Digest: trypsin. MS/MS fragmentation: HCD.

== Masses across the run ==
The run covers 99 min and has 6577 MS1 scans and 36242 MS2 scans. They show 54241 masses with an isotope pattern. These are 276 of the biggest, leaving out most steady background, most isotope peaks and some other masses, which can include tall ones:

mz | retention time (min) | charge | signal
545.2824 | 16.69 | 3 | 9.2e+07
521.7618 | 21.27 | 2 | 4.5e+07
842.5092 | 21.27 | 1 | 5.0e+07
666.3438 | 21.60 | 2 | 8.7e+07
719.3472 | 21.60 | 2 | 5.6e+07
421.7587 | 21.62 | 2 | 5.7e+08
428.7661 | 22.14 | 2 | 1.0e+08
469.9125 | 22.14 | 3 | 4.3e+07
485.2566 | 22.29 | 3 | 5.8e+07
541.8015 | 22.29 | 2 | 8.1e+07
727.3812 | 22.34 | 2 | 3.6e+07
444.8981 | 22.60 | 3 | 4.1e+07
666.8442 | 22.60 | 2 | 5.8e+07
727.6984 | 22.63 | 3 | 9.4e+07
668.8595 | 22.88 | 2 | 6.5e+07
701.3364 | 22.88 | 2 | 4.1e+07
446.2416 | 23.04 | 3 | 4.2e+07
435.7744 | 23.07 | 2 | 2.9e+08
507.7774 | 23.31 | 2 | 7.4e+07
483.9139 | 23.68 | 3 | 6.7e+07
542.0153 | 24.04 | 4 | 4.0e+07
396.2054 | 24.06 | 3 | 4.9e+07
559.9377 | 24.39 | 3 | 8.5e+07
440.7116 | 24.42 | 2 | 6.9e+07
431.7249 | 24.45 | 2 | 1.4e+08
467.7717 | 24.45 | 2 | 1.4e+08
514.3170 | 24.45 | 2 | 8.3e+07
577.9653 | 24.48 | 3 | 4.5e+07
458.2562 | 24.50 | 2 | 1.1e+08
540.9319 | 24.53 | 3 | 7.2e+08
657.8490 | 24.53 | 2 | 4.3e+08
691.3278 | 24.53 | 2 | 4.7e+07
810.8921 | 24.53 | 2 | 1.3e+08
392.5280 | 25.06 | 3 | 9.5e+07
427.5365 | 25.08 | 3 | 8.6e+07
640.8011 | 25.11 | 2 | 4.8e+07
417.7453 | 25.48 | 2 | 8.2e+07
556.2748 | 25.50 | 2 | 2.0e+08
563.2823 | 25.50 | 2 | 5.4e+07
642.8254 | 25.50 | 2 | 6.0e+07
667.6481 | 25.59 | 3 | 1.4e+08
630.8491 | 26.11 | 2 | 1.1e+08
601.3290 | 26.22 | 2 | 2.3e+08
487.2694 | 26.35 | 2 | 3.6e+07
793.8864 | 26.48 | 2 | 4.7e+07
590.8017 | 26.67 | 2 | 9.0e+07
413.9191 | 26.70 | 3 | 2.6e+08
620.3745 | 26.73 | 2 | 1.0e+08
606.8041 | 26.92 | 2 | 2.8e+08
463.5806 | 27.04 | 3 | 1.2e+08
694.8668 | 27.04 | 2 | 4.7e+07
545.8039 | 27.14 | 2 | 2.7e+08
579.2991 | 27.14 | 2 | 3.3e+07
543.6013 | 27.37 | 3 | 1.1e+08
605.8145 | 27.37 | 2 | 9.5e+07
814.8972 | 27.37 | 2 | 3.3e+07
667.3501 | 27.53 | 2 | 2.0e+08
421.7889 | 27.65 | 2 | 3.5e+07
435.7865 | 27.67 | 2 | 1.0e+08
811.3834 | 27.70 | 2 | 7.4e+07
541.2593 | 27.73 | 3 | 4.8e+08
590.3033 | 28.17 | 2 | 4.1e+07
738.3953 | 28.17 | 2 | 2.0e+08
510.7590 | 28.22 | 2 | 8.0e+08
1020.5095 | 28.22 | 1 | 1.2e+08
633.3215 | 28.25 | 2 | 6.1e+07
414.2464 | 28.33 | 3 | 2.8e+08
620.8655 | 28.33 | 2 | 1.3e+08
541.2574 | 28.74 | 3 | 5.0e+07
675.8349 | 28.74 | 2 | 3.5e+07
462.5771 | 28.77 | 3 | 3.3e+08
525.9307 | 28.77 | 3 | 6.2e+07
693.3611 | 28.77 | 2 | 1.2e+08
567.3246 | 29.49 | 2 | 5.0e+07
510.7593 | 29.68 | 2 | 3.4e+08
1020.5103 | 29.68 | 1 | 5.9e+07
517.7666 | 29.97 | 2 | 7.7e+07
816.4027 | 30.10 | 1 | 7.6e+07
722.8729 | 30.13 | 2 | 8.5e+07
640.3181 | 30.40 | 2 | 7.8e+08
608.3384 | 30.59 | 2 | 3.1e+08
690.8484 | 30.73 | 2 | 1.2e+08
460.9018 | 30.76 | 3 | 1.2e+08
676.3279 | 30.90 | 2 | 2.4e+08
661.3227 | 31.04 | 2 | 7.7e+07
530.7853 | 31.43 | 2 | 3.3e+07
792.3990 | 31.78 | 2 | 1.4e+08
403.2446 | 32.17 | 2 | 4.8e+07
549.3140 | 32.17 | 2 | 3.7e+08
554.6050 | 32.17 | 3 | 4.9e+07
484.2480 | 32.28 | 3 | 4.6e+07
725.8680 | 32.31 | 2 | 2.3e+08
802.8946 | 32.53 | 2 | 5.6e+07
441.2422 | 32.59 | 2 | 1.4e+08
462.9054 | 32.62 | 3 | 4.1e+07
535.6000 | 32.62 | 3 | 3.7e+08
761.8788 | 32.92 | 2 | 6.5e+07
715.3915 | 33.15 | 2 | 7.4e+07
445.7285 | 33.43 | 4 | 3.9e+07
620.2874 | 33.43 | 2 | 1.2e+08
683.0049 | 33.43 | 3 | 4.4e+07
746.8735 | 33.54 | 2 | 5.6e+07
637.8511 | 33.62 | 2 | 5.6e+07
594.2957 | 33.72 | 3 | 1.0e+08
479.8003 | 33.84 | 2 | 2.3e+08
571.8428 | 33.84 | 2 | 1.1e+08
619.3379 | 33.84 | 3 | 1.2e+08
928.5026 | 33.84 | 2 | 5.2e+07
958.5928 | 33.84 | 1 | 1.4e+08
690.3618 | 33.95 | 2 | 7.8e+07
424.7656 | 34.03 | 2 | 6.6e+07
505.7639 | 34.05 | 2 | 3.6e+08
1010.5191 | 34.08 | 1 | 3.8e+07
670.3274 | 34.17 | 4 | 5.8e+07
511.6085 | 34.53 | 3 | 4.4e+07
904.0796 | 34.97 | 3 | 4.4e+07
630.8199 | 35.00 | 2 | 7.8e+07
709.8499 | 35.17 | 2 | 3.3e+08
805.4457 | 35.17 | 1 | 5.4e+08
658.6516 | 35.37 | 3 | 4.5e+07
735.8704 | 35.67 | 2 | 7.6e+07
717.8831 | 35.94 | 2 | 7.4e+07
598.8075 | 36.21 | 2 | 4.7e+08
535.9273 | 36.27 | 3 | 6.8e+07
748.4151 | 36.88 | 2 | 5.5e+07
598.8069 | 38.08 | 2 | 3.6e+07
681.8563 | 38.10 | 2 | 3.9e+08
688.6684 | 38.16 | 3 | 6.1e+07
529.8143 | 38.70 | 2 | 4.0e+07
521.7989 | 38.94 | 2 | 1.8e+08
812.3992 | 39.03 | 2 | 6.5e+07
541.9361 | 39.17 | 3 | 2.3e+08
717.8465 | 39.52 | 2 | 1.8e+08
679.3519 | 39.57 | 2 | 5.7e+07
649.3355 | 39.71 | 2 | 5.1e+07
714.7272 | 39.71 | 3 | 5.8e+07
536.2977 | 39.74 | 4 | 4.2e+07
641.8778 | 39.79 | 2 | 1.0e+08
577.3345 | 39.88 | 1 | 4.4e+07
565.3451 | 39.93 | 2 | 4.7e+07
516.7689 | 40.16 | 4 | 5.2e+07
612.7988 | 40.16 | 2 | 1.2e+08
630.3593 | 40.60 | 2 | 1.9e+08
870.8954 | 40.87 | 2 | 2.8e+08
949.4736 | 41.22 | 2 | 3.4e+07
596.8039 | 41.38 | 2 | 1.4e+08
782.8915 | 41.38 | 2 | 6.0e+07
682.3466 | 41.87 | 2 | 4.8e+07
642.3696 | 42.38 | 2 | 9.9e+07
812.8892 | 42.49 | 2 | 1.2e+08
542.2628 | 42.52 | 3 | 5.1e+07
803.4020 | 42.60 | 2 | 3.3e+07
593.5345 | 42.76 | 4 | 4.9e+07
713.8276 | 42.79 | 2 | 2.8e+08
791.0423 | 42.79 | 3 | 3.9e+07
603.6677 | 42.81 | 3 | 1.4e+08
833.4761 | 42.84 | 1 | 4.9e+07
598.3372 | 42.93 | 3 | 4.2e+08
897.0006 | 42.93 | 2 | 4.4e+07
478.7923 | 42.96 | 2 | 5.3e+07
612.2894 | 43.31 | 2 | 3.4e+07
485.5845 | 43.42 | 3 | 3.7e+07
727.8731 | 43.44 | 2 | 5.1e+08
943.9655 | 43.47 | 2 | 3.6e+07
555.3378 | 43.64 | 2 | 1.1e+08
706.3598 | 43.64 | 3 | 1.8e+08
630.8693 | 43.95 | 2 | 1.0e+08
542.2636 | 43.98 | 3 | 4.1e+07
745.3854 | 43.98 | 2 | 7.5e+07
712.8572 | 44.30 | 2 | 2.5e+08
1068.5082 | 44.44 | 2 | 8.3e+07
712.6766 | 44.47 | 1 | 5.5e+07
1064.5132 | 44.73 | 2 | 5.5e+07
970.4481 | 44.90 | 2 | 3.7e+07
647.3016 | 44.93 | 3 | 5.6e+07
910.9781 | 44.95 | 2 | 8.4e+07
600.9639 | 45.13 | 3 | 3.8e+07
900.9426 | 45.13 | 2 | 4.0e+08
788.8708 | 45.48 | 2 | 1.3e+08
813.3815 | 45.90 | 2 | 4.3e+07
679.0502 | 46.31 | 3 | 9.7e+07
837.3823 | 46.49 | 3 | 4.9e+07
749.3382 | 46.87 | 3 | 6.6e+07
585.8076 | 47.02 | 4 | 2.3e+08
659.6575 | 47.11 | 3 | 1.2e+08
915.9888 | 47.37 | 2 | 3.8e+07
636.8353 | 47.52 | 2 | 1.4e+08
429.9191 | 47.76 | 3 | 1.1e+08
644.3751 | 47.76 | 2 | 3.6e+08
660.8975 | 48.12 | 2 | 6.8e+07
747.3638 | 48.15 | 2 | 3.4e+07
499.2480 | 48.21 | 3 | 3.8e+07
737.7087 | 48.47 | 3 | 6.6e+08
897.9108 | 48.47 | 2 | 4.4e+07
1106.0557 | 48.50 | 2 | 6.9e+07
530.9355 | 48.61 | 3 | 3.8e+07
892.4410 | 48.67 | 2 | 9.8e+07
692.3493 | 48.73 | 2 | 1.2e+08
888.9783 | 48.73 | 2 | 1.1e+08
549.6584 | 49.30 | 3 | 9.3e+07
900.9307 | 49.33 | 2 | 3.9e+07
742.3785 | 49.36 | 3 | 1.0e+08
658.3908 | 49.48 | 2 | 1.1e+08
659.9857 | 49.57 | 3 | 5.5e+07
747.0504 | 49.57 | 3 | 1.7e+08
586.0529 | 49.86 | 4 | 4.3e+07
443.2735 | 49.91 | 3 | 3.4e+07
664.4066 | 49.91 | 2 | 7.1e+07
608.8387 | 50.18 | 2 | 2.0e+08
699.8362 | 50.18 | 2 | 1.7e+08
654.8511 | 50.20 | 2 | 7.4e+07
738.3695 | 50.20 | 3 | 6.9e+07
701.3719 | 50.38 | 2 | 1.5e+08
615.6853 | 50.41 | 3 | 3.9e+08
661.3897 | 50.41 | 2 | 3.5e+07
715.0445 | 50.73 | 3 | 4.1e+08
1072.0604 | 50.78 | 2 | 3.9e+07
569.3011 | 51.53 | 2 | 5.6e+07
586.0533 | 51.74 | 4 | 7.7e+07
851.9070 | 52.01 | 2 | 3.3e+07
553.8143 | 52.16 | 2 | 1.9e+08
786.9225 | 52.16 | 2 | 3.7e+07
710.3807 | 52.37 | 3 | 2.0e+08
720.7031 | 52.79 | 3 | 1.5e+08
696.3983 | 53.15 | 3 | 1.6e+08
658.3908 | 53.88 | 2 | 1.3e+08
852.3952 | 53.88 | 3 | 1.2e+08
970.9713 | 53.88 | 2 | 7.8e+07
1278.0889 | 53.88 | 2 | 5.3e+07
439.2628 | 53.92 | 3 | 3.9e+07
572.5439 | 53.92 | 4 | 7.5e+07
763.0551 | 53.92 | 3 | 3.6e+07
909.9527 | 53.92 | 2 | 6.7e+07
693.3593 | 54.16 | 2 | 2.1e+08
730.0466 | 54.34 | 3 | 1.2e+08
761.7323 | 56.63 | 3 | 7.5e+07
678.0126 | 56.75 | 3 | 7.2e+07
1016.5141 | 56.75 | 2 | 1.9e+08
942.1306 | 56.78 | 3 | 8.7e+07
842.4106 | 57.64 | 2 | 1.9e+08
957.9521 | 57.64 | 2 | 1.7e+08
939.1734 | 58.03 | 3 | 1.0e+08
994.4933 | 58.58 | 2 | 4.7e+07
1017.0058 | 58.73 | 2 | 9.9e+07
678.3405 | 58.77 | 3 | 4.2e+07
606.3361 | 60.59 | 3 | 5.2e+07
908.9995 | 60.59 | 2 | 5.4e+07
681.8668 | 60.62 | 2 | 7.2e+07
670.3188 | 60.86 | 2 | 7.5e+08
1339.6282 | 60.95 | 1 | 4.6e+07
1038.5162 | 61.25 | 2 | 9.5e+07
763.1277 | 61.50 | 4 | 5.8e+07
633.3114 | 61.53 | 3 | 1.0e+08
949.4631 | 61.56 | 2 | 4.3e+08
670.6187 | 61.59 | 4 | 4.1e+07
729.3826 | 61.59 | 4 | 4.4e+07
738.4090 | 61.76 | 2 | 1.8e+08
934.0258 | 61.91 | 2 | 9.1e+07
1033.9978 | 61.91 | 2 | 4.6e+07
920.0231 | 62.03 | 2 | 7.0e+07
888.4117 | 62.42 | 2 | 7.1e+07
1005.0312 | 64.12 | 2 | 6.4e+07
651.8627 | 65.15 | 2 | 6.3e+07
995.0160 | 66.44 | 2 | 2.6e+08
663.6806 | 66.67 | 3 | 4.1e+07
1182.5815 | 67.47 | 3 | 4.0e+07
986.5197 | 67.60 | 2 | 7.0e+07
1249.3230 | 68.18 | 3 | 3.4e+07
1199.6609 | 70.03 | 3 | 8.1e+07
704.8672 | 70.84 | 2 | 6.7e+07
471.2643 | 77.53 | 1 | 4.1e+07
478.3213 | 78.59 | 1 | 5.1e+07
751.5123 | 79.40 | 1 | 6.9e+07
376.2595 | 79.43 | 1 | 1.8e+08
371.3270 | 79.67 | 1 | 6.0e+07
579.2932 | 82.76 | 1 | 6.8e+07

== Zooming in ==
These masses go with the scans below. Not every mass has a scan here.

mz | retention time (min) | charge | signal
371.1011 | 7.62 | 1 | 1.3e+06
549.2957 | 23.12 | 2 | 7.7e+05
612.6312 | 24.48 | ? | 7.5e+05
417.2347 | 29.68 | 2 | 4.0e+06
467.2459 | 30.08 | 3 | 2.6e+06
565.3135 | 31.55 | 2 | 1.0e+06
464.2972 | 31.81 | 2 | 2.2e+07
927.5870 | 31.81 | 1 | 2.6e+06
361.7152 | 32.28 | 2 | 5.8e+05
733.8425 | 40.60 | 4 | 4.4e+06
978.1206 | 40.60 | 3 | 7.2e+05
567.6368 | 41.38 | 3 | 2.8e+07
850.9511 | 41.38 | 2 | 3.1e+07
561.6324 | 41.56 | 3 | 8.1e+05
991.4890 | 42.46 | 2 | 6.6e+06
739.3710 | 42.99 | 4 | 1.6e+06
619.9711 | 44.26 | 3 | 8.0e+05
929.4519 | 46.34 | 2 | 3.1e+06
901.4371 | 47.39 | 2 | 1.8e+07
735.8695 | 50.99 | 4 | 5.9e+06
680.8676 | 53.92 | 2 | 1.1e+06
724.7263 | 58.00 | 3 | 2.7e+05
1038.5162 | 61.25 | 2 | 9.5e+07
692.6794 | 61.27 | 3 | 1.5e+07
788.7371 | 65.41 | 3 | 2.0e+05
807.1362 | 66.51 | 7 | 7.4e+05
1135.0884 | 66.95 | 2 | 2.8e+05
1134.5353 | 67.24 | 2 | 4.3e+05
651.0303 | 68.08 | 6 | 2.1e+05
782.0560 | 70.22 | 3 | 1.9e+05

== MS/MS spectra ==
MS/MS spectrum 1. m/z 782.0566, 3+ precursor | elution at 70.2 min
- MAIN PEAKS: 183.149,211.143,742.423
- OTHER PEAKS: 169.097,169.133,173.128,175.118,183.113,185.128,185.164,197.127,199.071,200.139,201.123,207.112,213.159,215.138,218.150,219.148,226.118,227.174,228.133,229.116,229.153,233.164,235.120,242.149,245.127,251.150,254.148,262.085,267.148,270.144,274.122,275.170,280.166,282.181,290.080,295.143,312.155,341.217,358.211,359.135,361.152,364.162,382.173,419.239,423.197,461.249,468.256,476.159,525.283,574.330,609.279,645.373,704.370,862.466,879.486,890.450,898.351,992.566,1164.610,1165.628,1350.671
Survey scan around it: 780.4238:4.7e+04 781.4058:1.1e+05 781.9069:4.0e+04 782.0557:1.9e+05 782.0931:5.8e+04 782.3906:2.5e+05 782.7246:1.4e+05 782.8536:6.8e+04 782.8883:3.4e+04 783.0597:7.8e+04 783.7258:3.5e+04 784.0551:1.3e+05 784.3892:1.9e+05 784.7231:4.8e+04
Peak labels: y2 +AK at 218.150; y3 +G at 275.170; y4 +W at 461.249; y5 +L at 574.330; y6 +A at 645.373; y7 +P at 742.423; y8 +H at 879.486; y9 +L at 992.566; y11 +GD at 1164.610; b2 +PI at 211.143; b3 +F at 358.211; y2-H2O at 200.139; y2-NH3 at 201.123; a2 at 183.149; PA internal at 169.097; AL internal at 185.128; DL internal at 229.116; HP internal at 235.120; LH internal at 251.150; C(cam)E-CO internal at 262.085; FF-CO internal at 267.148; LC(cam) internal at 274.122; PAL internal at 282.181; C(cam)E internal at 290.080; FF internal at 295.143; WGD internal at 359.135; SLC(cam) internal at 361.152; FFS-H2O internal at 364.162; FFS internal at 382.173; LHPA internal at 419.239; GDLH internal at 423.197; PALW internal at 468.256; C(cam)EW internal at 476.159; PALWG internal at 525.283
Proposed sequence: PIFFSLC(cam)EWGDLHPALWGAK, 99%

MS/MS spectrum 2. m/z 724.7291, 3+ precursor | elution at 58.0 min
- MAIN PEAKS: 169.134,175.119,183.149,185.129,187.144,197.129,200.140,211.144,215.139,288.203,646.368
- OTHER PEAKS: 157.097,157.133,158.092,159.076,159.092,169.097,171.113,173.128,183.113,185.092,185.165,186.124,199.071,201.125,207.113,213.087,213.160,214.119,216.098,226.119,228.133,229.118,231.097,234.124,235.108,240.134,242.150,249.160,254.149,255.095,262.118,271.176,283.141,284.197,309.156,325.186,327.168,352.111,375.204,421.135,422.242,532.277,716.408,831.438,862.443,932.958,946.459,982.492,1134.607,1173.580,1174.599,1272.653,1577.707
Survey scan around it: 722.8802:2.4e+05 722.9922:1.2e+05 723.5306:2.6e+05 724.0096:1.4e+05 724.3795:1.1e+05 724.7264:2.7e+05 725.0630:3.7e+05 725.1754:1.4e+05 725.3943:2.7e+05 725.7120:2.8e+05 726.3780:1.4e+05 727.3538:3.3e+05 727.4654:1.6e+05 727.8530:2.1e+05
Peak labels: y1 +R at 175.119; y2 +L at 288.203; b2 +LP at 211.144; y1-NH3 at 158.092; y2-NH3 at 271.176; b5-H2O at 422.242; a2 at 183.149; PAG internal at 226.119; PAGT internal at 327.168
Proposed sequence: LPAGTIAYLVNRDDNKE(me)LR, 15% or LPAGTIAYLVNRD(me)DNKELR, 5% or LPAGTIAYLVNRDD(me)NKELR, 5%

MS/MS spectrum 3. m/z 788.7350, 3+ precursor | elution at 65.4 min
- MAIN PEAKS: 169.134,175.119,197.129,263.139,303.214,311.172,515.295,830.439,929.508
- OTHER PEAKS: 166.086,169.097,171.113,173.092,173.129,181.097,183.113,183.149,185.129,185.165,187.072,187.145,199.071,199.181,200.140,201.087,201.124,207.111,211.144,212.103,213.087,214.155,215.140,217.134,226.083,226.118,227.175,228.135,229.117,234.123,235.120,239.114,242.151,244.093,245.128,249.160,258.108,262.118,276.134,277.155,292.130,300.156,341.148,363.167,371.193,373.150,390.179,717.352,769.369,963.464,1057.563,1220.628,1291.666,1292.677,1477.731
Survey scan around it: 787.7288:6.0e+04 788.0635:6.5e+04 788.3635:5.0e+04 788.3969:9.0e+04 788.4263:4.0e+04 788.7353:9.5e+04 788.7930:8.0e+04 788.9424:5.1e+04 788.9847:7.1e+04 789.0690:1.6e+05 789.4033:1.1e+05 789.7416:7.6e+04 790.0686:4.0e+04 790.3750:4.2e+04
Peak labels: y1 +R at 175.119; y2 +K at 303.214; y4 +PD at 515.295; y6 +SD at 717.352; y7 +L at 830.439; y8 +V at 929.508; y9 +Q at 1057.563; y10 +Y at 1220.628; y11 +A at 1291.666; y13 +GE at 1477.731; GEA internal at 258.108; LGE internal at 300.156; AYQ internal at 363.167; LGEA internal at 371.193; NFQ internal at 390.179; y11 isotope at 1292.677
Proposed sequence: AAENFQLLGEAYQVLSDPDKR, 99%

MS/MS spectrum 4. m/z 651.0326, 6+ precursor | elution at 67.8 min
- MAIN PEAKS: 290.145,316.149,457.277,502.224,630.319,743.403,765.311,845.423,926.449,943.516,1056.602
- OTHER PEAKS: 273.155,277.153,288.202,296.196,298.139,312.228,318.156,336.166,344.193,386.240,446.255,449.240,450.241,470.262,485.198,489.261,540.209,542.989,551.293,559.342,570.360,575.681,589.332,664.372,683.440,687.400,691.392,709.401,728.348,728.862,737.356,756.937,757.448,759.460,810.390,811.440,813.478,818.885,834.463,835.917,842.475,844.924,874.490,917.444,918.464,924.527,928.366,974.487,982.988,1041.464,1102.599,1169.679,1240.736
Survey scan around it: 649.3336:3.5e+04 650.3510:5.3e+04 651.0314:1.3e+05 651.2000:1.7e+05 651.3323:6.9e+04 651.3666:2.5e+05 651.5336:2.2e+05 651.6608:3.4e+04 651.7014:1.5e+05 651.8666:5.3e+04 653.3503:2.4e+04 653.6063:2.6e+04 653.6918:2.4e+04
Peak labels: y2 +DR at 290.145; y4 +PD at 502.224; y5 +K at 630.319; y6 +L at 743.403; y7 +V at 842.475; y8 +T at 943.516; y9 +L at 1056.602; y10 +I at 1169.679; y11 +A at 1240.736; y14++ +SGK at 756.937; y15++ +L at 813.478; y16+++ +V at 575.681; b4 at 450.241; b5 +T at 551.293; b6 +I at 664.372; b7 +F at 811.440; b8 +L at 924.527; b15++ at 844.924; b16++ +Y at 926.449; b17++ +I at 982.988; y4-NH3 at 485.198; b15-H2O++ at 835.917; b16-H2O++ at 917.444; b17-NH3++ at 974.487; SGK internal at 273.155; YI internal at 277.153; LVV internal at 312.228; PHT-H2O internal at 318.156; PHT internal at 336.166; SGKA internal at 344.193; LSGK internal at 386.240; PHTIFL internal at 709.401; b15++ isotope at 845.423
Proposed sequence: SKPHTIFLPQHTDADYILVVLSGKAILTVLKPDDR, 99%

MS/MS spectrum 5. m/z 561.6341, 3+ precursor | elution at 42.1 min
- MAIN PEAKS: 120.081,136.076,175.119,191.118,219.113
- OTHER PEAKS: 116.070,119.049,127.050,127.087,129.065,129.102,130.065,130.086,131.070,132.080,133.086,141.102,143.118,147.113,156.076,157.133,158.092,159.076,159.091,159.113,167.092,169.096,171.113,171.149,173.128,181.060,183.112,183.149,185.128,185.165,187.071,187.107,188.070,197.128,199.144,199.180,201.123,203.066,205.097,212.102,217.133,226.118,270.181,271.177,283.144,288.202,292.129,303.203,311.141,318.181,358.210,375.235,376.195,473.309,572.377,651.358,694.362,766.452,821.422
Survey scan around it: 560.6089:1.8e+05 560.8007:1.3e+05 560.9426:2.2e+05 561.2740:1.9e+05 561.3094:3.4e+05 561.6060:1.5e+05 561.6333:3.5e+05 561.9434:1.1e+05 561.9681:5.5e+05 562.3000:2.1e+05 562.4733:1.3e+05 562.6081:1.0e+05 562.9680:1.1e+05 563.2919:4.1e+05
Peak labels: y1 +K at 147.113; y3 +GV at 303.203; y5 +GL at 473.309; y6 +V at 572.377; y8 +GH at 766.452; b2 +AF at 219.113; b3 +V at 318.181; y1-H2O at 129.102; y1-NH3 at 130.086; a2 at 191.118; VGL internal at 270.181; immonium F at 120.081
Proposed sequence: AFVVVGDNN(deam)GHVGLGVK, 65% or AFVVVGDN(deam)NGHVGLGVK, 10%

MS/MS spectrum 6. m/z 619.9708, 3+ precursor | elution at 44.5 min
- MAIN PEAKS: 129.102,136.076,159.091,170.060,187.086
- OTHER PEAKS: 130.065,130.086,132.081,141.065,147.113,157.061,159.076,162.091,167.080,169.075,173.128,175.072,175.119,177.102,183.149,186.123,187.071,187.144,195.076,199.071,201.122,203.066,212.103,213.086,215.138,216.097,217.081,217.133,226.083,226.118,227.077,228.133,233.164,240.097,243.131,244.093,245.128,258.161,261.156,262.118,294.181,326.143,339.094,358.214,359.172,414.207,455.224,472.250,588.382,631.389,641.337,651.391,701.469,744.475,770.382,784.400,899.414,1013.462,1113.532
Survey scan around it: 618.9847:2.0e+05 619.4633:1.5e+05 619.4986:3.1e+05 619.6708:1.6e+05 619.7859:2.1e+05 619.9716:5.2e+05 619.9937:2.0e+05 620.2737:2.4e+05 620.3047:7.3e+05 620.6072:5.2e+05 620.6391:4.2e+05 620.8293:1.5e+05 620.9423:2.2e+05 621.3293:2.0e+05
Peak labels: y1 +K at 147.113; y2 +N at 261.156; y4 +PN at 472.250; y1-H2O at 129.102; y1-NH3 at 130.086; y4-NH3 at 455.224; immonium W at 159.091
Proposed sequence: (cam)-IESEGGLIETWNPNNK, 15% or IESEGGLIE(cam)TWNPNNK, 10% or IESE(cam)GGLIETWNPNNK, 10%

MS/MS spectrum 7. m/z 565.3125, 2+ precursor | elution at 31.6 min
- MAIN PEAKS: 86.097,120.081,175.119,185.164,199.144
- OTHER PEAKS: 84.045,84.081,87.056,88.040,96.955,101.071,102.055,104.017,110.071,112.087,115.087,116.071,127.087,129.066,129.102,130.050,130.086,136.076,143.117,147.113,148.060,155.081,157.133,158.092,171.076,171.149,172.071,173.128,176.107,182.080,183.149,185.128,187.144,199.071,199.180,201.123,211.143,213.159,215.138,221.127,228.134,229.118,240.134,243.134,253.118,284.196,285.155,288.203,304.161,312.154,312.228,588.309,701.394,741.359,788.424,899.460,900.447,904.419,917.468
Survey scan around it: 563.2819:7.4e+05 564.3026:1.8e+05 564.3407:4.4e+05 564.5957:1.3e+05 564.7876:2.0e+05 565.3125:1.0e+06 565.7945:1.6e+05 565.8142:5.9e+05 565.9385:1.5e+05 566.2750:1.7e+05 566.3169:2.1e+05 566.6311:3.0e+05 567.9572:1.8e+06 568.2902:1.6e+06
Peak labels: y1 +R at 175.119; y2 +E at 304.161; y5 +GNL at 588.309; y6 +L at 701.394; y7 +S at 788.424; y8 +E at 917.468; b2 +LV at 213.159; y1-NH3 at 158.092; y8-H2O at 899.460; y8-NH3 at 900.447; a2 at 185.164; GN internal at 172.071; SL-CO internal at 173.128; SL internal at 201.123; LE-CO internal at 215.138; NL internal at 228.134; VE internal at 229.118; LE internal at 243.134; LGN internal at 285.155; immonium E-H2O at 84.045; immonium L/I at 86.097; immonium N at 87.056; immonium E at 102.055; immonium R-NH3 at 112.087
Proposed sequence: LVESLGNLER, 99%

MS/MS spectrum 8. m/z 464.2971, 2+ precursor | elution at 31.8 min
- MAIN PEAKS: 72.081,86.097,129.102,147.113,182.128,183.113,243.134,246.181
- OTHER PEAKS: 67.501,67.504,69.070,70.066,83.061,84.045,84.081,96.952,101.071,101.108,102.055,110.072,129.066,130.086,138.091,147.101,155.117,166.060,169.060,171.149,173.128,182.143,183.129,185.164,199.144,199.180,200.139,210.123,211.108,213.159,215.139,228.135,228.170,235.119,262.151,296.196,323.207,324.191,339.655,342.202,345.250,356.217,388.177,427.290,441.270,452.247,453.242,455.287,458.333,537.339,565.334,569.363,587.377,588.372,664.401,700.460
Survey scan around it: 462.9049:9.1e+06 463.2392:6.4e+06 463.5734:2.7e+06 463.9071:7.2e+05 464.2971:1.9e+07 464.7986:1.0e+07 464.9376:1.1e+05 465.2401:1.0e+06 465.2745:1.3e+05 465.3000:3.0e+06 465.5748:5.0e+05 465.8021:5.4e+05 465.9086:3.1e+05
Peak labels: y1 +K at 147.113; y2 +V at 246.181; y3 +V at 345.250; y4 +L at 458.333; y5 +E at 587.377; y6 +I at 700.460; b2 +QV at 228.135; y1-H2O at 129.102; y1-NH3 at 130.086; y2-H2O at 228.170; y5-H2O at 569.363; b2-H2O at 210.123; b2-NH3 at 211.108; b3-H2O at 323.207; b3-NH3 at 324.191; b4-H2O at 452.247; b5-H2O at 565.334; b6-H2O at 664.401; a1 at 101.071; a2 at 200.139; precursor-H2O++ at 455.287; VV-CO internal at 171.149; VI-CO internal at 185.164; VV internal at 199.144; VI internal at 213.159; IE-CO internal at 215.139; IE internal at 243.134; VIE internal at 342.202; IEL internal at 356.217; ELVV internal at 441.270; immonium V at 72.081; immonium E-H2O at 84.045; immonium K-NH3 at 84.081; immonium L/I at 86.097; immonium K at 101.108; immonium E at 102.055
Proposed sequence: QVIELVVK, 99%

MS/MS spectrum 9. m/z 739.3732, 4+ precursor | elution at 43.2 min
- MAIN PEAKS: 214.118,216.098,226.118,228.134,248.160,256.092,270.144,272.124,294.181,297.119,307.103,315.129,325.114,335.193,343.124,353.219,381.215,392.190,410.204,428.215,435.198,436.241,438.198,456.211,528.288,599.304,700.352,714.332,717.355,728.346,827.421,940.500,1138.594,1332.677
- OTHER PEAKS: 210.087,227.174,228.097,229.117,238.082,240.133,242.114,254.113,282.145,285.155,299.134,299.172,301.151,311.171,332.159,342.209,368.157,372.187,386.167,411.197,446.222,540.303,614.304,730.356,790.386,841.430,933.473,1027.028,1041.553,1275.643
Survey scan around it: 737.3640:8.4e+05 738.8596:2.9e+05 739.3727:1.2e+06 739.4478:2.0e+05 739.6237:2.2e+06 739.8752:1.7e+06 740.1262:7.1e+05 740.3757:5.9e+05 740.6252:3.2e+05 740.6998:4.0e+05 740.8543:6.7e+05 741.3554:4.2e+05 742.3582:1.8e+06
Peak labels: y2 +TK at 248.160; y3 +S at 335.193; y4 +T at 436.241; y5 +Y at 599.304; y6 +D at 714.332; y7 +I at 827.421; y8 +L at 940.500; y9 +T at 1041.553; y10 +P at 1138.594; y12 +GH at 1332.677; y16++ at 933.473; b3-H2O at 256.092; b4-H2O at 343.124; b5-H2O at 456.211; VNA internal at 285.155; SVN internal at 301.151; SVNA internal at 372.187; PTLID internal at 540.303
Proposed sequence: EGSSIINTTSVNAYK(cam)GHPTLIDYTSTK, 30% or EGSSIINTTSVNAYKGH(cam)PTLIDYTSTK, 5%

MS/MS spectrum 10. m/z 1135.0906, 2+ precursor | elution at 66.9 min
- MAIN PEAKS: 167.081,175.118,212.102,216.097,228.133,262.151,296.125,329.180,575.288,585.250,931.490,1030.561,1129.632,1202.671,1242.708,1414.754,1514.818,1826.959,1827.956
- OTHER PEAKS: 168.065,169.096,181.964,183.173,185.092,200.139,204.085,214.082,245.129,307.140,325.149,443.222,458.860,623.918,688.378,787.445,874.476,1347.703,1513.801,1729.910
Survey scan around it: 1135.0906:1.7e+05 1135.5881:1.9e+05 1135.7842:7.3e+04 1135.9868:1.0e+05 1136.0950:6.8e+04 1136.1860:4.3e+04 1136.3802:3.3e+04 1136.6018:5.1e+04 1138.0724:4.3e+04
Peak labels: y1 +R at 175.118; y6 at 575.288; y7 +L at 688.378; y8 +V at 787.445; y9 +S at 874.476; y10 +G at 931.490; y11 +V at 1030.561; y12 +V at 1129.632; y13 +I at 1242.708; y15 +GD at 1414.754; y18 +SEV at 1729.910; y19 +P at 1826.959; b2 +TN at 216.097; b3 +L at 329.180; b4 +N at 443.222; PS-H2O internal at 167.081; PS internal at 185.092; NL-CO internal at 200.139; NP internal at 212.102; NL internal at 228.133; PSEVGD internal at 585.250; y19 isotope at 1827.956
Proposed sequence: TNLNPSEVGDIVVGSVLGAGSQR, 99%

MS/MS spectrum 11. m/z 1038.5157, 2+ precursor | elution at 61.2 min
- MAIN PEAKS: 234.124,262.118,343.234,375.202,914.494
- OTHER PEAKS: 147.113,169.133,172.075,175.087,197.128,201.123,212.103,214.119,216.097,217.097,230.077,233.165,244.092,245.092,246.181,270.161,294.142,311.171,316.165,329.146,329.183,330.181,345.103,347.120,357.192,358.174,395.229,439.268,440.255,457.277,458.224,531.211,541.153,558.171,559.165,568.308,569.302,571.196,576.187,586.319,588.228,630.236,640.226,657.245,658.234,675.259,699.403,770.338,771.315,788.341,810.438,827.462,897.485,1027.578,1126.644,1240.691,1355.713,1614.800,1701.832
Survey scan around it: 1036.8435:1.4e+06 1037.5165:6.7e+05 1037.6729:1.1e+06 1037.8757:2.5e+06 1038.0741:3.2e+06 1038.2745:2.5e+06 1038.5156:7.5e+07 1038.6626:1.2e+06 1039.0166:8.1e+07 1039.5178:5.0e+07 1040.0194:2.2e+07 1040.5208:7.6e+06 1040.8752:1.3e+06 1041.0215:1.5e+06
Peak labels: y1 +K at 147.113; y2 +V at 246.181; y3 +P at 343.234; y4 +N at 457.277; y5 +E at 586.319; y6 +I at 699.403; y7 +Q at 827.462; y8 +S at 914.494; y9 +I at 1027.578; y10 +V at 1126.644; y11 +N at 1240.691; y12 +D at 1355.713; y15 +GSD at 1614.800; y16 +S at 1701.832; b2 +NF at 262.118; b3 +L at 375.202; y4-H2O at 439.268; y5-H2O at 568.308; y7-NH3 at 810.438; b2-NH3 at 245.092; b3-H2O at 357.192; b3-NH3 at 358.174; a2 at 234.124; PV-CO internal at 169.133; PV internal at 197.128; LS internal at 201.123; NP internal at 212.103; NV internal at 214.119; SQ internal at 216.097; DN internal at 230.077; EN internal at 244.092; NPV internal at 311.171; DNV internal at 329.146; ISQ internal at 329.183; DDN internal at 345.103; SGSD internal at 347.120; SQIE internal at 458.224
Proposed sequence: NFLSGSDDNVISQIENPVK, 99%

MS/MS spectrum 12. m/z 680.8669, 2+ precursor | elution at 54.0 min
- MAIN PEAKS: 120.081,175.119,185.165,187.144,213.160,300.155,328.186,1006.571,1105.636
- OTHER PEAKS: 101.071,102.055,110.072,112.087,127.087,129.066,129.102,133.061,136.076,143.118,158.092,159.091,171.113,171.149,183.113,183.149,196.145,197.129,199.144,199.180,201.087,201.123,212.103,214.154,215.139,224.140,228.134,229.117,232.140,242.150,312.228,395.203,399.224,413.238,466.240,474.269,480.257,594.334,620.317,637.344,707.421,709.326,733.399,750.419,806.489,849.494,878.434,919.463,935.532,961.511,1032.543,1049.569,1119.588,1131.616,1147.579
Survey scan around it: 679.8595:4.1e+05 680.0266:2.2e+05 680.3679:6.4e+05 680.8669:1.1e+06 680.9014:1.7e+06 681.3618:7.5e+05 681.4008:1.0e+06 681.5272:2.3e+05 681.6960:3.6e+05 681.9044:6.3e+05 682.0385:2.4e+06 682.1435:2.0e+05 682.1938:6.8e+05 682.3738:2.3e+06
Peak labels: y1 +R at 175.119; y2 +G at 232.140; y4 +EL at 474.269; y8 at 878.434; y10 +LQ at 1119.588; b2 +QL at 242.150; y1-NH3 at 158.092; b2-H2O at 224.140; a1 at 101.071; a2 at 214.154; immonium E at 102.055; immonium R-NH3 at 112.087; immonium F at 120.081
Proposed sequence: QLLQGFAEELGR, 80%
Further peaks fit a co-eluting peptide: VLDLPLNDASFR, 2+, precursor 680.37. Ions: b2 at 213.160; b3 at 328.186; y4 at 480.257; y6 at 709.326; y8 at 919.463; y9 at 1032.543; y10 at 1147.579

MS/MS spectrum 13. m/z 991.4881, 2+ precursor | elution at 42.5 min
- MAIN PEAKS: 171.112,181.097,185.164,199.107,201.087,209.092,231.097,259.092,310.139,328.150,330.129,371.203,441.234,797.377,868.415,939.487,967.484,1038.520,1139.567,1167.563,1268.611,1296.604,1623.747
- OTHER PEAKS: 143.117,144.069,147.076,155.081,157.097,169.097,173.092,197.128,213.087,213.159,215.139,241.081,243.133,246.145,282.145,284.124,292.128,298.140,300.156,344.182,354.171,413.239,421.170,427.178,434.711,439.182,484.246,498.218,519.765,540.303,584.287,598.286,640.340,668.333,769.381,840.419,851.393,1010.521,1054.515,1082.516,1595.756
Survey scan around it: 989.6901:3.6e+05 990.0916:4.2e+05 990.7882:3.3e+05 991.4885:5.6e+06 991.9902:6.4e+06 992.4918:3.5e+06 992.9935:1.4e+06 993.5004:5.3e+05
Peak labels: y2 +GA at 147.076; y3 +V at 246.145; b3 +VDR at 371.203; b6 +PAE at 668.333; b7 +E at 797.377; b8 +A at 868.415; b9 +V at 967.484; b9++ at 484.246; b10 +A at 1038.520; b10++ at 519.765; b11 +E at 1167.563; b11++ at 584.287; b12 +E at 1296.604; b15 +PTE at 1623.747; b8-NH3 at 851.393; a6 at 640.340; a7 at 769.381; a8 at 840.419; a9 at 939.487; a10 at 1010.521; a11 at 1139.567; a12 at 1268.611; a15 at 1595.756; EAV-H2O internal at 282.145; PAE internal at 298.140; EAV internal at 300.156; EPT-H2O internal at 310.139; EPT internal at 328.150; AEE internal at 330.129; TEI internal at 344.182; PAEE internal at 427.178; PTEI internal at 441.234; PAEEA internal at 498.218; PTEIV internal at 540.303
Proposed sequence: VDRPAEEAVAEEPTEIVGA, 99%

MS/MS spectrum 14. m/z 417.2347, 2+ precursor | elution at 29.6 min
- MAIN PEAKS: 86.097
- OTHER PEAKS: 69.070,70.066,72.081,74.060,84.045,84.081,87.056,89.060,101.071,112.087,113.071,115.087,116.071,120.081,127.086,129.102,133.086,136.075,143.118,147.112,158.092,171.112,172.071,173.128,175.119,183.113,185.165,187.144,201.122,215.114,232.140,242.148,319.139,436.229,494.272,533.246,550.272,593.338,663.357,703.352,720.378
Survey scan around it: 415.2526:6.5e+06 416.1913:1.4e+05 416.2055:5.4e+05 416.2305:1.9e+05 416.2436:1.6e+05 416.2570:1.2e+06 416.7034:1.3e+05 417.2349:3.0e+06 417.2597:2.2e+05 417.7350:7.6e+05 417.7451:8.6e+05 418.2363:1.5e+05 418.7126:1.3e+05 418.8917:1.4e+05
Peak labels: y1 +R at 175.119; y2 +G at 232.140; y4 +GF at 436.229; y5 +N at 550.272; y6 +I at 663.357; y7 +G at 720.378; b2 +IG at 171.112; y1-NH3 at 158.092; y2-NH3 at 215.114; y5-NH3 at 533.246; y7-NH3 at 703.352; a2 at 143.118; NG internal at 172.071; NGF internal at 319.139; immonium L/I at 86.097; immonium N at 87.056; immonium R-NH3 at 112.087; immonium F at 120.081
Proposed sequence: IGINGFGR, 90%

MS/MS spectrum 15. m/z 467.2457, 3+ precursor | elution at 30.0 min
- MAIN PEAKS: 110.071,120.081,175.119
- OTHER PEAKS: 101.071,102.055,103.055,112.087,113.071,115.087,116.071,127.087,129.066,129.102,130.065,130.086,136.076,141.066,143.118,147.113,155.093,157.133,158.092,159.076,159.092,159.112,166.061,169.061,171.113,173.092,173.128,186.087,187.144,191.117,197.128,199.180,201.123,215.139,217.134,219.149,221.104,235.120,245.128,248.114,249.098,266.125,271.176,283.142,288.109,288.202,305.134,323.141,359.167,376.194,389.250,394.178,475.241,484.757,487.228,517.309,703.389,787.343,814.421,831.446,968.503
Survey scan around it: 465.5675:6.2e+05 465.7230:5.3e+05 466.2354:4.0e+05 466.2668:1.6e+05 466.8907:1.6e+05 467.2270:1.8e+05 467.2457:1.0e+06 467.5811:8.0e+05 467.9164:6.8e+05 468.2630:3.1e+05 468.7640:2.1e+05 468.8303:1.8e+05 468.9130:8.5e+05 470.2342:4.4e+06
Peak labels: y1 +R at 175.119; y2 +L at 288.202; y3 +T at 389.250; y4 +Q at 517.309; y5 +W at 703.389; y6 +Q at 831.446; y7 +H at 968.503; y7++ at 484.757; y1-NH3 at 158.092; y2-NH3 at 271.176; y6-NH3 at 814.421; a2 at 219.149; GQ internal at 186.087; TL-CO internal at 187.144; TL-H2O internal at 197.128; TL internal at 215.139; QH internal at 266.125; immonium Q at 101.071; immonium H at 110.071; immonium R-NH3 at 112.087; immonium F at 120.081; immonium W at 159.092
Proposed sequence: VFGQHQWQTLR, 99%

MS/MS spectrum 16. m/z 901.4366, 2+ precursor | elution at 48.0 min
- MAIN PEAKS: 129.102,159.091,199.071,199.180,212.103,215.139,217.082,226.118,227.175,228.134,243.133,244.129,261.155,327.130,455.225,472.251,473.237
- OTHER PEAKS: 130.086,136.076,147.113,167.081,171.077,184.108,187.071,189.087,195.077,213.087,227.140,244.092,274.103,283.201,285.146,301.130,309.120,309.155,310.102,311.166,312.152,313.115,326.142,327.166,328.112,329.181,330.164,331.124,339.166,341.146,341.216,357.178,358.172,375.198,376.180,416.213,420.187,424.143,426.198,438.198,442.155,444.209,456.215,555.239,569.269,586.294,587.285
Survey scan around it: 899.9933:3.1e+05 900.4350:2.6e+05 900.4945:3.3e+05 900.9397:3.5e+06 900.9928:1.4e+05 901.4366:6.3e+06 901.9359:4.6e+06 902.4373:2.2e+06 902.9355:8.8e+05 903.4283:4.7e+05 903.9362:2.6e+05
Peak labels: y1 +K at 147.113; y2 +N at 261.155; y3 +N(deam) at 376.180; y4 +P at 473.237; y5 +N at 587.285; b2 +IE at 243.133; b3 +S at 330.164; y1-H2O at 129.102; y1-NH3 at 130.086; y2-NH3 at 244.129; y3-H2O at 358.172; y4-H2O at 455.225; y4-NH3 at 456.215; b3-H2O at 312.152; b6-H2O at 555.239; a2 at 215.139; GGL internal at 228.134; EGG internal at 244.092; SEG internal at 274.103; NPN(deam) internal at 327.130; SEGG internal at 331.124; GGLI internal at 341.216; EGGL internal at 357.178; immonium W at 159.091
Proposed sequence: IESEGGLIETWNPN(deam)NK, 25% or IESEGGLIETWN(deam)PNNK, 20% or IESEGGLIETWNPNNK with an M+1 precursor, 15%

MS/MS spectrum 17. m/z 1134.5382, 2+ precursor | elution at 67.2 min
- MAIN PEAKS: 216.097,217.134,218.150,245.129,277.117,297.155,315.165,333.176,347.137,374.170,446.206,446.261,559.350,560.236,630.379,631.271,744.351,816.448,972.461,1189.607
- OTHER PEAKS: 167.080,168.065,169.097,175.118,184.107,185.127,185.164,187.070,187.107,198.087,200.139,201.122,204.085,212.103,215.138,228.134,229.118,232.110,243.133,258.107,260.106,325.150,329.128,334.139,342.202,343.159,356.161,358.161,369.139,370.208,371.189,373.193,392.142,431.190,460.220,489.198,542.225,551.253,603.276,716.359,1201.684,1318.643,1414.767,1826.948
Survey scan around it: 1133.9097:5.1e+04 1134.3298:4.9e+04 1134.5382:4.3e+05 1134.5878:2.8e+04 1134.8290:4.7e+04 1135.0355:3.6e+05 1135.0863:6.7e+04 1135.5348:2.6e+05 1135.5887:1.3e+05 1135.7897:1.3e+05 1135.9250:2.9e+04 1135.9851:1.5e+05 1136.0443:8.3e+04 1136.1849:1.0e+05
Peak labels: y2 +AK at 218.150; y3 +D at 333.176; y4 +L at 446.261; y5 +L at 559.350; y6 +A at 630.379; y8 +GE at 816.448; y11 +PFE at 1189.607; y12 +E at 1318.643; b2 +VS at 187.107; b3 +Q at 315.165; b4 +M at 446.206; y2-H2O at 200.139; y2-NH3 at 201.122; b2-H2O at 169.097; b3-H2O at 297.155; GEA internal at 258.107; SQM-H2O internal at 329.128; FEG internal at 334.139; LLD internal at 342.202; SQM internal at 347.137; FEP-H2O internal at 356.161; IED internal at 358.161; GEAL internal at 371.189; QMI internal at 373.193; FEP internal at 374.170; EDF internal at 392.142; PFEG internal at 431.190; SQMI internal at 460.220; MIED internal at 489.198; PFEGE internal at 560.236; PFEGEA internal at 631.271
Proposed sequence: VSQMIEDFEPFEGEALLDAK, 99%

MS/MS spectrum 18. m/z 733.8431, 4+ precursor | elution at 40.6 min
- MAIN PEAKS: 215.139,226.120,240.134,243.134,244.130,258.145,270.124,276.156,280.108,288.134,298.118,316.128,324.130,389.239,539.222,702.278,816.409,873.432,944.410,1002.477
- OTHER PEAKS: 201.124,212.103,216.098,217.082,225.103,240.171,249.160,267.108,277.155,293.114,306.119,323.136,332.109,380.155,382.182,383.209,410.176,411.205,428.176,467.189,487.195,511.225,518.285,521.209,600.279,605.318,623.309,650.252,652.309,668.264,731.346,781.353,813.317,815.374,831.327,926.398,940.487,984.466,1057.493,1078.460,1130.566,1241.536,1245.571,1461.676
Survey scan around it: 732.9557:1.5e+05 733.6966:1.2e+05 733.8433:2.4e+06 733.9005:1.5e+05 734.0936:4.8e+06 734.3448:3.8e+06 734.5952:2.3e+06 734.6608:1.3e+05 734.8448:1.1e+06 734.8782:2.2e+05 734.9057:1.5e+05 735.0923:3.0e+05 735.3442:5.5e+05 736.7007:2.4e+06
Peak labels: y2 +EK at 276.156; y3 +L at 389.239; y4 +E at 518.285; y5 +S at 605.318; y7 +PN at 816.409; y8 +G at 873.432; y9 +E at 1002.477; y10 +K at 1130.566; y11++ +D at 623.309; y13 +TD at 1461.676; y13++ at 731.346; b2 +EW at 316.128; y2-H2O at 258.145; y9-H2O at 984.466; b2-H2O at 298.118; b3-H2O at 411.205; b9-H2O at 1078.460; b10-H2O at 1241.536; a2 at 288.134; GHE-H2O internal at 306.119; GHE internal at 324.130; TDD internal at 332.109; PNSE internal at 428.176; GHEY internal at 487.195
Proposed sequence: EWLESQGHEYIVTDDKEGPNSELEK, 90%

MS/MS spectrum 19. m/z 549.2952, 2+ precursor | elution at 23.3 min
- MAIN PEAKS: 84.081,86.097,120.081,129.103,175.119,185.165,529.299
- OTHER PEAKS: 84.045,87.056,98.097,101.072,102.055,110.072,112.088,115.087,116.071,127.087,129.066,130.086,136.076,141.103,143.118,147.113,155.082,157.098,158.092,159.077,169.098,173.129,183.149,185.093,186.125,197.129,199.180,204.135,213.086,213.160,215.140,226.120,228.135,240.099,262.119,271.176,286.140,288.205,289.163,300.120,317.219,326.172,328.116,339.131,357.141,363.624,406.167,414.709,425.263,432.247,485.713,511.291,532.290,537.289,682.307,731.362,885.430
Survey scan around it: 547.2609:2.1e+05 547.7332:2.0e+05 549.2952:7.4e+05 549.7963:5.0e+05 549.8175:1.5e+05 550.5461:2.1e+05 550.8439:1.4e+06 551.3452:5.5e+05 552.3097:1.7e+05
Peak labels: y1 +K at 147.113; y2 +G at 204.135; y3 +L at 317.219; y4 +D at 432.247; y5 +P at 529.299; y7 +SD at 731.362; y8++ +P at 414.709; y9 +G at 885.430; b2 +VL at 213.160; y1-H2O at 129.103; y1-NH3 at 130.086; y2-H2O at 186.125; y5-H2O at 511.291; a2 at 185.165; DLG internal at 286.140; PSD internal at 300.120; PDL internal at 326.172; DPD internal at 328.116; GPSD internal at 357.141; immonium K-NH3 at 84.081; immonium L/I at 86.097
Proposed sequence: VLGPSDPDLGK, 99%

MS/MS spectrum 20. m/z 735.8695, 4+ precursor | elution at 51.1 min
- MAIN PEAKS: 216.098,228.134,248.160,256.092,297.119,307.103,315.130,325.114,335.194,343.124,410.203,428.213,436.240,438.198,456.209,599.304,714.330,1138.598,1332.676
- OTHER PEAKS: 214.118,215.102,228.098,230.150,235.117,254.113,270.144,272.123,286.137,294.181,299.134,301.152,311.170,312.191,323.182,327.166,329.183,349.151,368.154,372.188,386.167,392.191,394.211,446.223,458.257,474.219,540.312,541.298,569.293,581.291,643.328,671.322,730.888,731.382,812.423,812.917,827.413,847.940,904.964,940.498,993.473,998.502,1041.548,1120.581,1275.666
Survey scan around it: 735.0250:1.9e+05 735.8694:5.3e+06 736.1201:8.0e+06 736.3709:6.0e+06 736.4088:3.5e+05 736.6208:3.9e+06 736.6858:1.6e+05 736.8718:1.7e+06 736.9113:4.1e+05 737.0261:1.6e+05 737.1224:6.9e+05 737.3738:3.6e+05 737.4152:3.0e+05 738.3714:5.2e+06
Peak labels: no ion series assigned
Proposed sequence: no confident match

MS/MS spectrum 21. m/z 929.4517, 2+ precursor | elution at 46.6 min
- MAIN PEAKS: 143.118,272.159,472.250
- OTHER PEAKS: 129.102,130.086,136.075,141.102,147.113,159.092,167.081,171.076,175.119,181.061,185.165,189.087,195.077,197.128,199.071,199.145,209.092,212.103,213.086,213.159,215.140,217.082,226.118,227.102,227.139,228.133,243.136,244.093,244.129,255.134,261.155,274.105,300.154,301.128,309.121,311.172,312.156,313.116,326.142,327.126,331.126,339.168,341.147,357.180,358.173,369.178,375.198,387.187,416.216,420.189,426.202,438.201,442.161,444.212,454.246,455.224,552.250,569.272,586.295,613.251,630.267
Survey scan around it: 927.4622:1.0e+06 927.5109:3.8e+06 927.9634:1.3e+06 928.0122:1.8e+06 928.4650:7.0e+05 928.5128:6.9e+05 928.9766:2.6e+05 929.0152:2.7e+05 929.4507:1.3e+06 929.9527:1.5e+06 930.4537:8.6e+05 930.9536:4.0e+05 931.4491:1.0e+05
Peak labels: y1 +K at 147.113; y2 +N at 261.155; y3 +N at 375.198; y4 +P at 472.250; y5 +N at 586.295; b2 +(cam)-IE at 300.154; b3 +S at 387.187; b6 +EGG at 630.267; y1-H2O at 129.102; y1-NH3 at 130.086; y2-NH3 at 244.129; y3-NH3 at 358.173; y4-NH3 at 455.224; y5-NH3 at 569.272; b3-H2O at 369.178; a1 at 143.118; a2 at 272.159; ES-CO internal at 189.087; ES-H2O internal at 199.071; NP internal at 212.103; IE-CO internal at 215.140; ES internal at 217.082; GGL internal at 228.133; IE internal at 243.136; EGG internal at 244.093; SEG internal at 274.105; WN internal at 301.128; SEGG internal at 331.126; immonium W at 159.092
Proposed sequence: (cam)-IESEGGLIETWNPNNK, 70% or IE(cam)SEGGLIETWNPNNK, 5%

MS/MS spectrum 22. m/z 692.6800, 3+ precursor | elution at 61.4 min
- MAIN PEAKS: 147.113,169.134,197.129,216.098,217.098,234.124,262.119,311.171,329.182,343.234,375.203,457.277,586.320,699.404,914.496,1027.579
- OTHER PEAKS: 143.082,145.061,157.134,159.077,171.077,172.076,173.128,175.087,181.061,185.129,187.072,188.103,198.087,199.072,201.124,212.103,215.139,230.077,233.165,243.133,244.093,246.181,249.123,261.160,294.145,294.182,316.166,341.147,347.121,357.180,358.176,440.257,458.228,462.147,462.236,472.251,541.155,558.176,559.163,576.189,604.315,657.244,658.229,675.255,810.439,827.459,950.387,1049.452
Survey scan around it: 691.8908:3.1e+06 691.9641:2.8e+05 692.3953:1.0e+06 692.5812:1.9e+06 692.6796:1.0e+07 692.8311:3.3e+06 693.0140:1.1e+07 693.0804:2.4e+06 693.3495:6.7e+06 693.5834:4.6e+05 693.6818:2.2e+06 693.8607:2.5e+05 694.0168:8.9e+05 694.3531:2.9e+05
The same neutral mass as scan 11, in a different charge state and at about the same time. Shared peaks include scan 11's y2, y3, y4, y5, y6, y7, y8 and y9.
Peak labels: y1 +K at 147.113; y2 +V at 246.181; y3 +P at 343.234; y4 +N at 457.277; y5 +E at 586.320; y6 +I at 699.404; y7 +Q at 827.459; y8 +S at 914.496; y9 +I at 1027.579; b2 +NF at 262.119; b3 +L at 375.203; b4 +S at 462.236; b9 at 950.387; b10 +V at 1049.452; y7-NH3 at 810.439; b3-NH3 at 358.176; a2 at 234.124; SG internal at 145.061; PV-CO internal at 169.134; LS-CO internal at 173.128; SQ-CO internal at 188.103; PV internal at 197.129; SQ-H2O internal at 198.087; LS internal at 201.124; NP internal at 212.103; IE-CO internal at 215.139; SQ internal at 216.098; DN internal at 230.077; FL-CO internal at 233.165; IE internal at 243.133; EN internal at 244.093; FL internal at 261.160; NPV internal at 311.171; ISQ internal at 329.182; ENP internal at 341.147; SGSD internal at 347.121; SQIE internal at 458.228
Proposed sequence: NFLSGSDDNVISQIENPVK, 99%

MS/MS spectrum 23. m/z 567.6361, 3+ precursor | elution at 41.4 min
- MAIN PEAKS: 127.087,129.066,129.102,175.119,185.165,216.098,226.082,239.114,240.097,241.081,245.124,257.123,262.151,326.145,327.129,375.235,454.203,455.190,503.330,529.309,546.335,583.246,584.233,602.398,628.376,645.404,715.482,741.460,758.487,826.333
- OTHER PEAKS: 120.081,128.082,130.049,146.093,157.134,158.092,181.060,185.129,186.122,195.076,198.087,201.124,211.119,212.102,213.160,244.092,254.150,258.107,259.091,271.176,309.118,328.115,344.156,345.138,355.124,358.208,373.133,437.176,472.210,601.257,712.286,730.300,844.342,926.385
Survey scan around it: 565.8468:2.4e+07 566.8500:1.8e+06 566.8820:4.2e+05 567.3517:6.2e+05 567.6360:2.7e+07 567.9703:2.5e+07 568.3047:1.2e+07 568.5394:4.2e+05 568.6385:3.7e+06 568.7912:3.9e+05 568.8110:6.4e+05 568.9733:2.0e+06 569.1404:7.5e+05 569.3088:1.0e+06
Peak labels: y1 +R at 175.119; y2 +S at 262.151; y3 +L at 375.235; y4 +K(carb) at 546.335; y5 +V at 645.404; y6 +I at 758.487; b2 +QQ at 257.123; b3 +S at 344.156; b4 +Q at 472.210; b5 +E at 601.257; b6 +E at 730.300; b7 +N at 844.342; y1-NH3 at 158.092; y2-NH3 at 245.124; y3-NH3 at 358.208; y4-NH3 at 529.309; y5-NH3 at 628.376; y6-NH3 at 741.460; b2-H2O at 239.114; b2-NH3 at 240.097; b3-H2O at 326.145; b3-NH3 at 327.129; b4-H2O at 454.203; b4-NH3 at 455.190; b5-H2O at 583.246; b5-NH3 at 584.233; b6-H2O at 712.286; b7-H2O at 826.333; b8-NH3 at 926.385; VI-CO internal at 185.165; QS-H2O internal at 198.087; LS internal at 201.124; VI internal at 213.160; QS internal at 216.098; EN-H2O internal at 226.082; EE-H2O internal at 241.081; EN internal at 244.092; QE internal at 258.107; EE internal at 259.091; VK(carb) internal at 271.176; SQE internal at 345.138; EEN-H2O internal at 355.124; EEN internal at 373.133
Proposed sequence: QQSQEENVIVK(carb)LSR, 90%

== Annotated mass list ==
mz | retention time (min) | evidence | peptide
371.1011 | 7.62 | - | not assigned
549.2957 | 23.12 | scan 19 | VLGPSDPDLGK
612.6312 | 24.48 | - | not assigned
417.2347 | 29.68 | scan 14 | IGINGFGR
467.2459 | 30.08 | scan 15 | VFGQHQWQTLR
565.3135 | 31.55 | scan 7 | LVESLGNLER
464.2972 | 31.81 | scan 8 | QVIELVVK
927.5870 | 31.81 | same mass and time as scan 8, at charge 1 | QVIELVVK
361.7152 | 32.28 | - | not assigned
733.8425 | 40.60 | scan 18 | EWLESQGHEYIVTDDKEGPNSELEK
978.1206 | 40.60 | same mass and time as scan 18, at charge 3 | EWLESQGHEYIVTDDKEGPNSELEK
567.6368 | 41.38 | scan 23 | QQSQEENVIVK(carb)LSR
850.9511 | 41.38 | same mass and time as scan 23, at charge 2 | QQSQEENVIVK(carb)LSR
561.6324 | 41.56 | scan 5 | AFVVVGDNN(deam)GHVGLGVK (uncertain)
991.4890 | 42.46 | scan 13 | VDRPAEEAVAEEPTEIVGA
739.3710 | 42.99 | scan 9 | EGSSIINTTSVNAYK(cam)GHPTLIDYTSTK (only a guess)
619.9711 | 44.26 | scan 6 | (cam)-IESEGGLIETWNPNNK (only a guess)
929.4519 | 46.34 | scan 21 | (cam)-IESEGGLIETWNPNNK (uncertain)
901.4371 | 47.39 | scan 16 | IESEGGLIETWNPN(deam)NK (only a guess)
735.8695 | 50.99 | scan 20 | not assigned
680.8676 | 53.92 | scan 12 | QLLQGFAEELGR (uncertain)
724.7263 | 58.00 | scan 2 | LPAGTIAYLVNRDDNKE(me)LR (only a guess)
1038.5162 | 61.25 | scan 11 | NFLSGSDDNVISQIENPVK
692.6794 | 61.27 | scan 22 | NFLSGSDDNVISQIENPVK
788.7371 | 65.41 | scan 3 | AAENFQLLGEAYQVLSDPDKR
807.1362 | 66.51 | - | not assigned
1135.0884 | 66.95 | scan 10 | TNLNPSEVGDIVVGSVLGAGSQR
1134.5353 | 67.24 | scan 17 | VSQMIEDFEPFEGEALLDAK
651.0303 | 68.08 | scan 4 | SKPHTIFLPQHTDADYILVVLSGKAILTVLKPDDR
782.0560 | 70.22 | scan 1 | PIFFSLC(cam)EWGDLHPALWGAK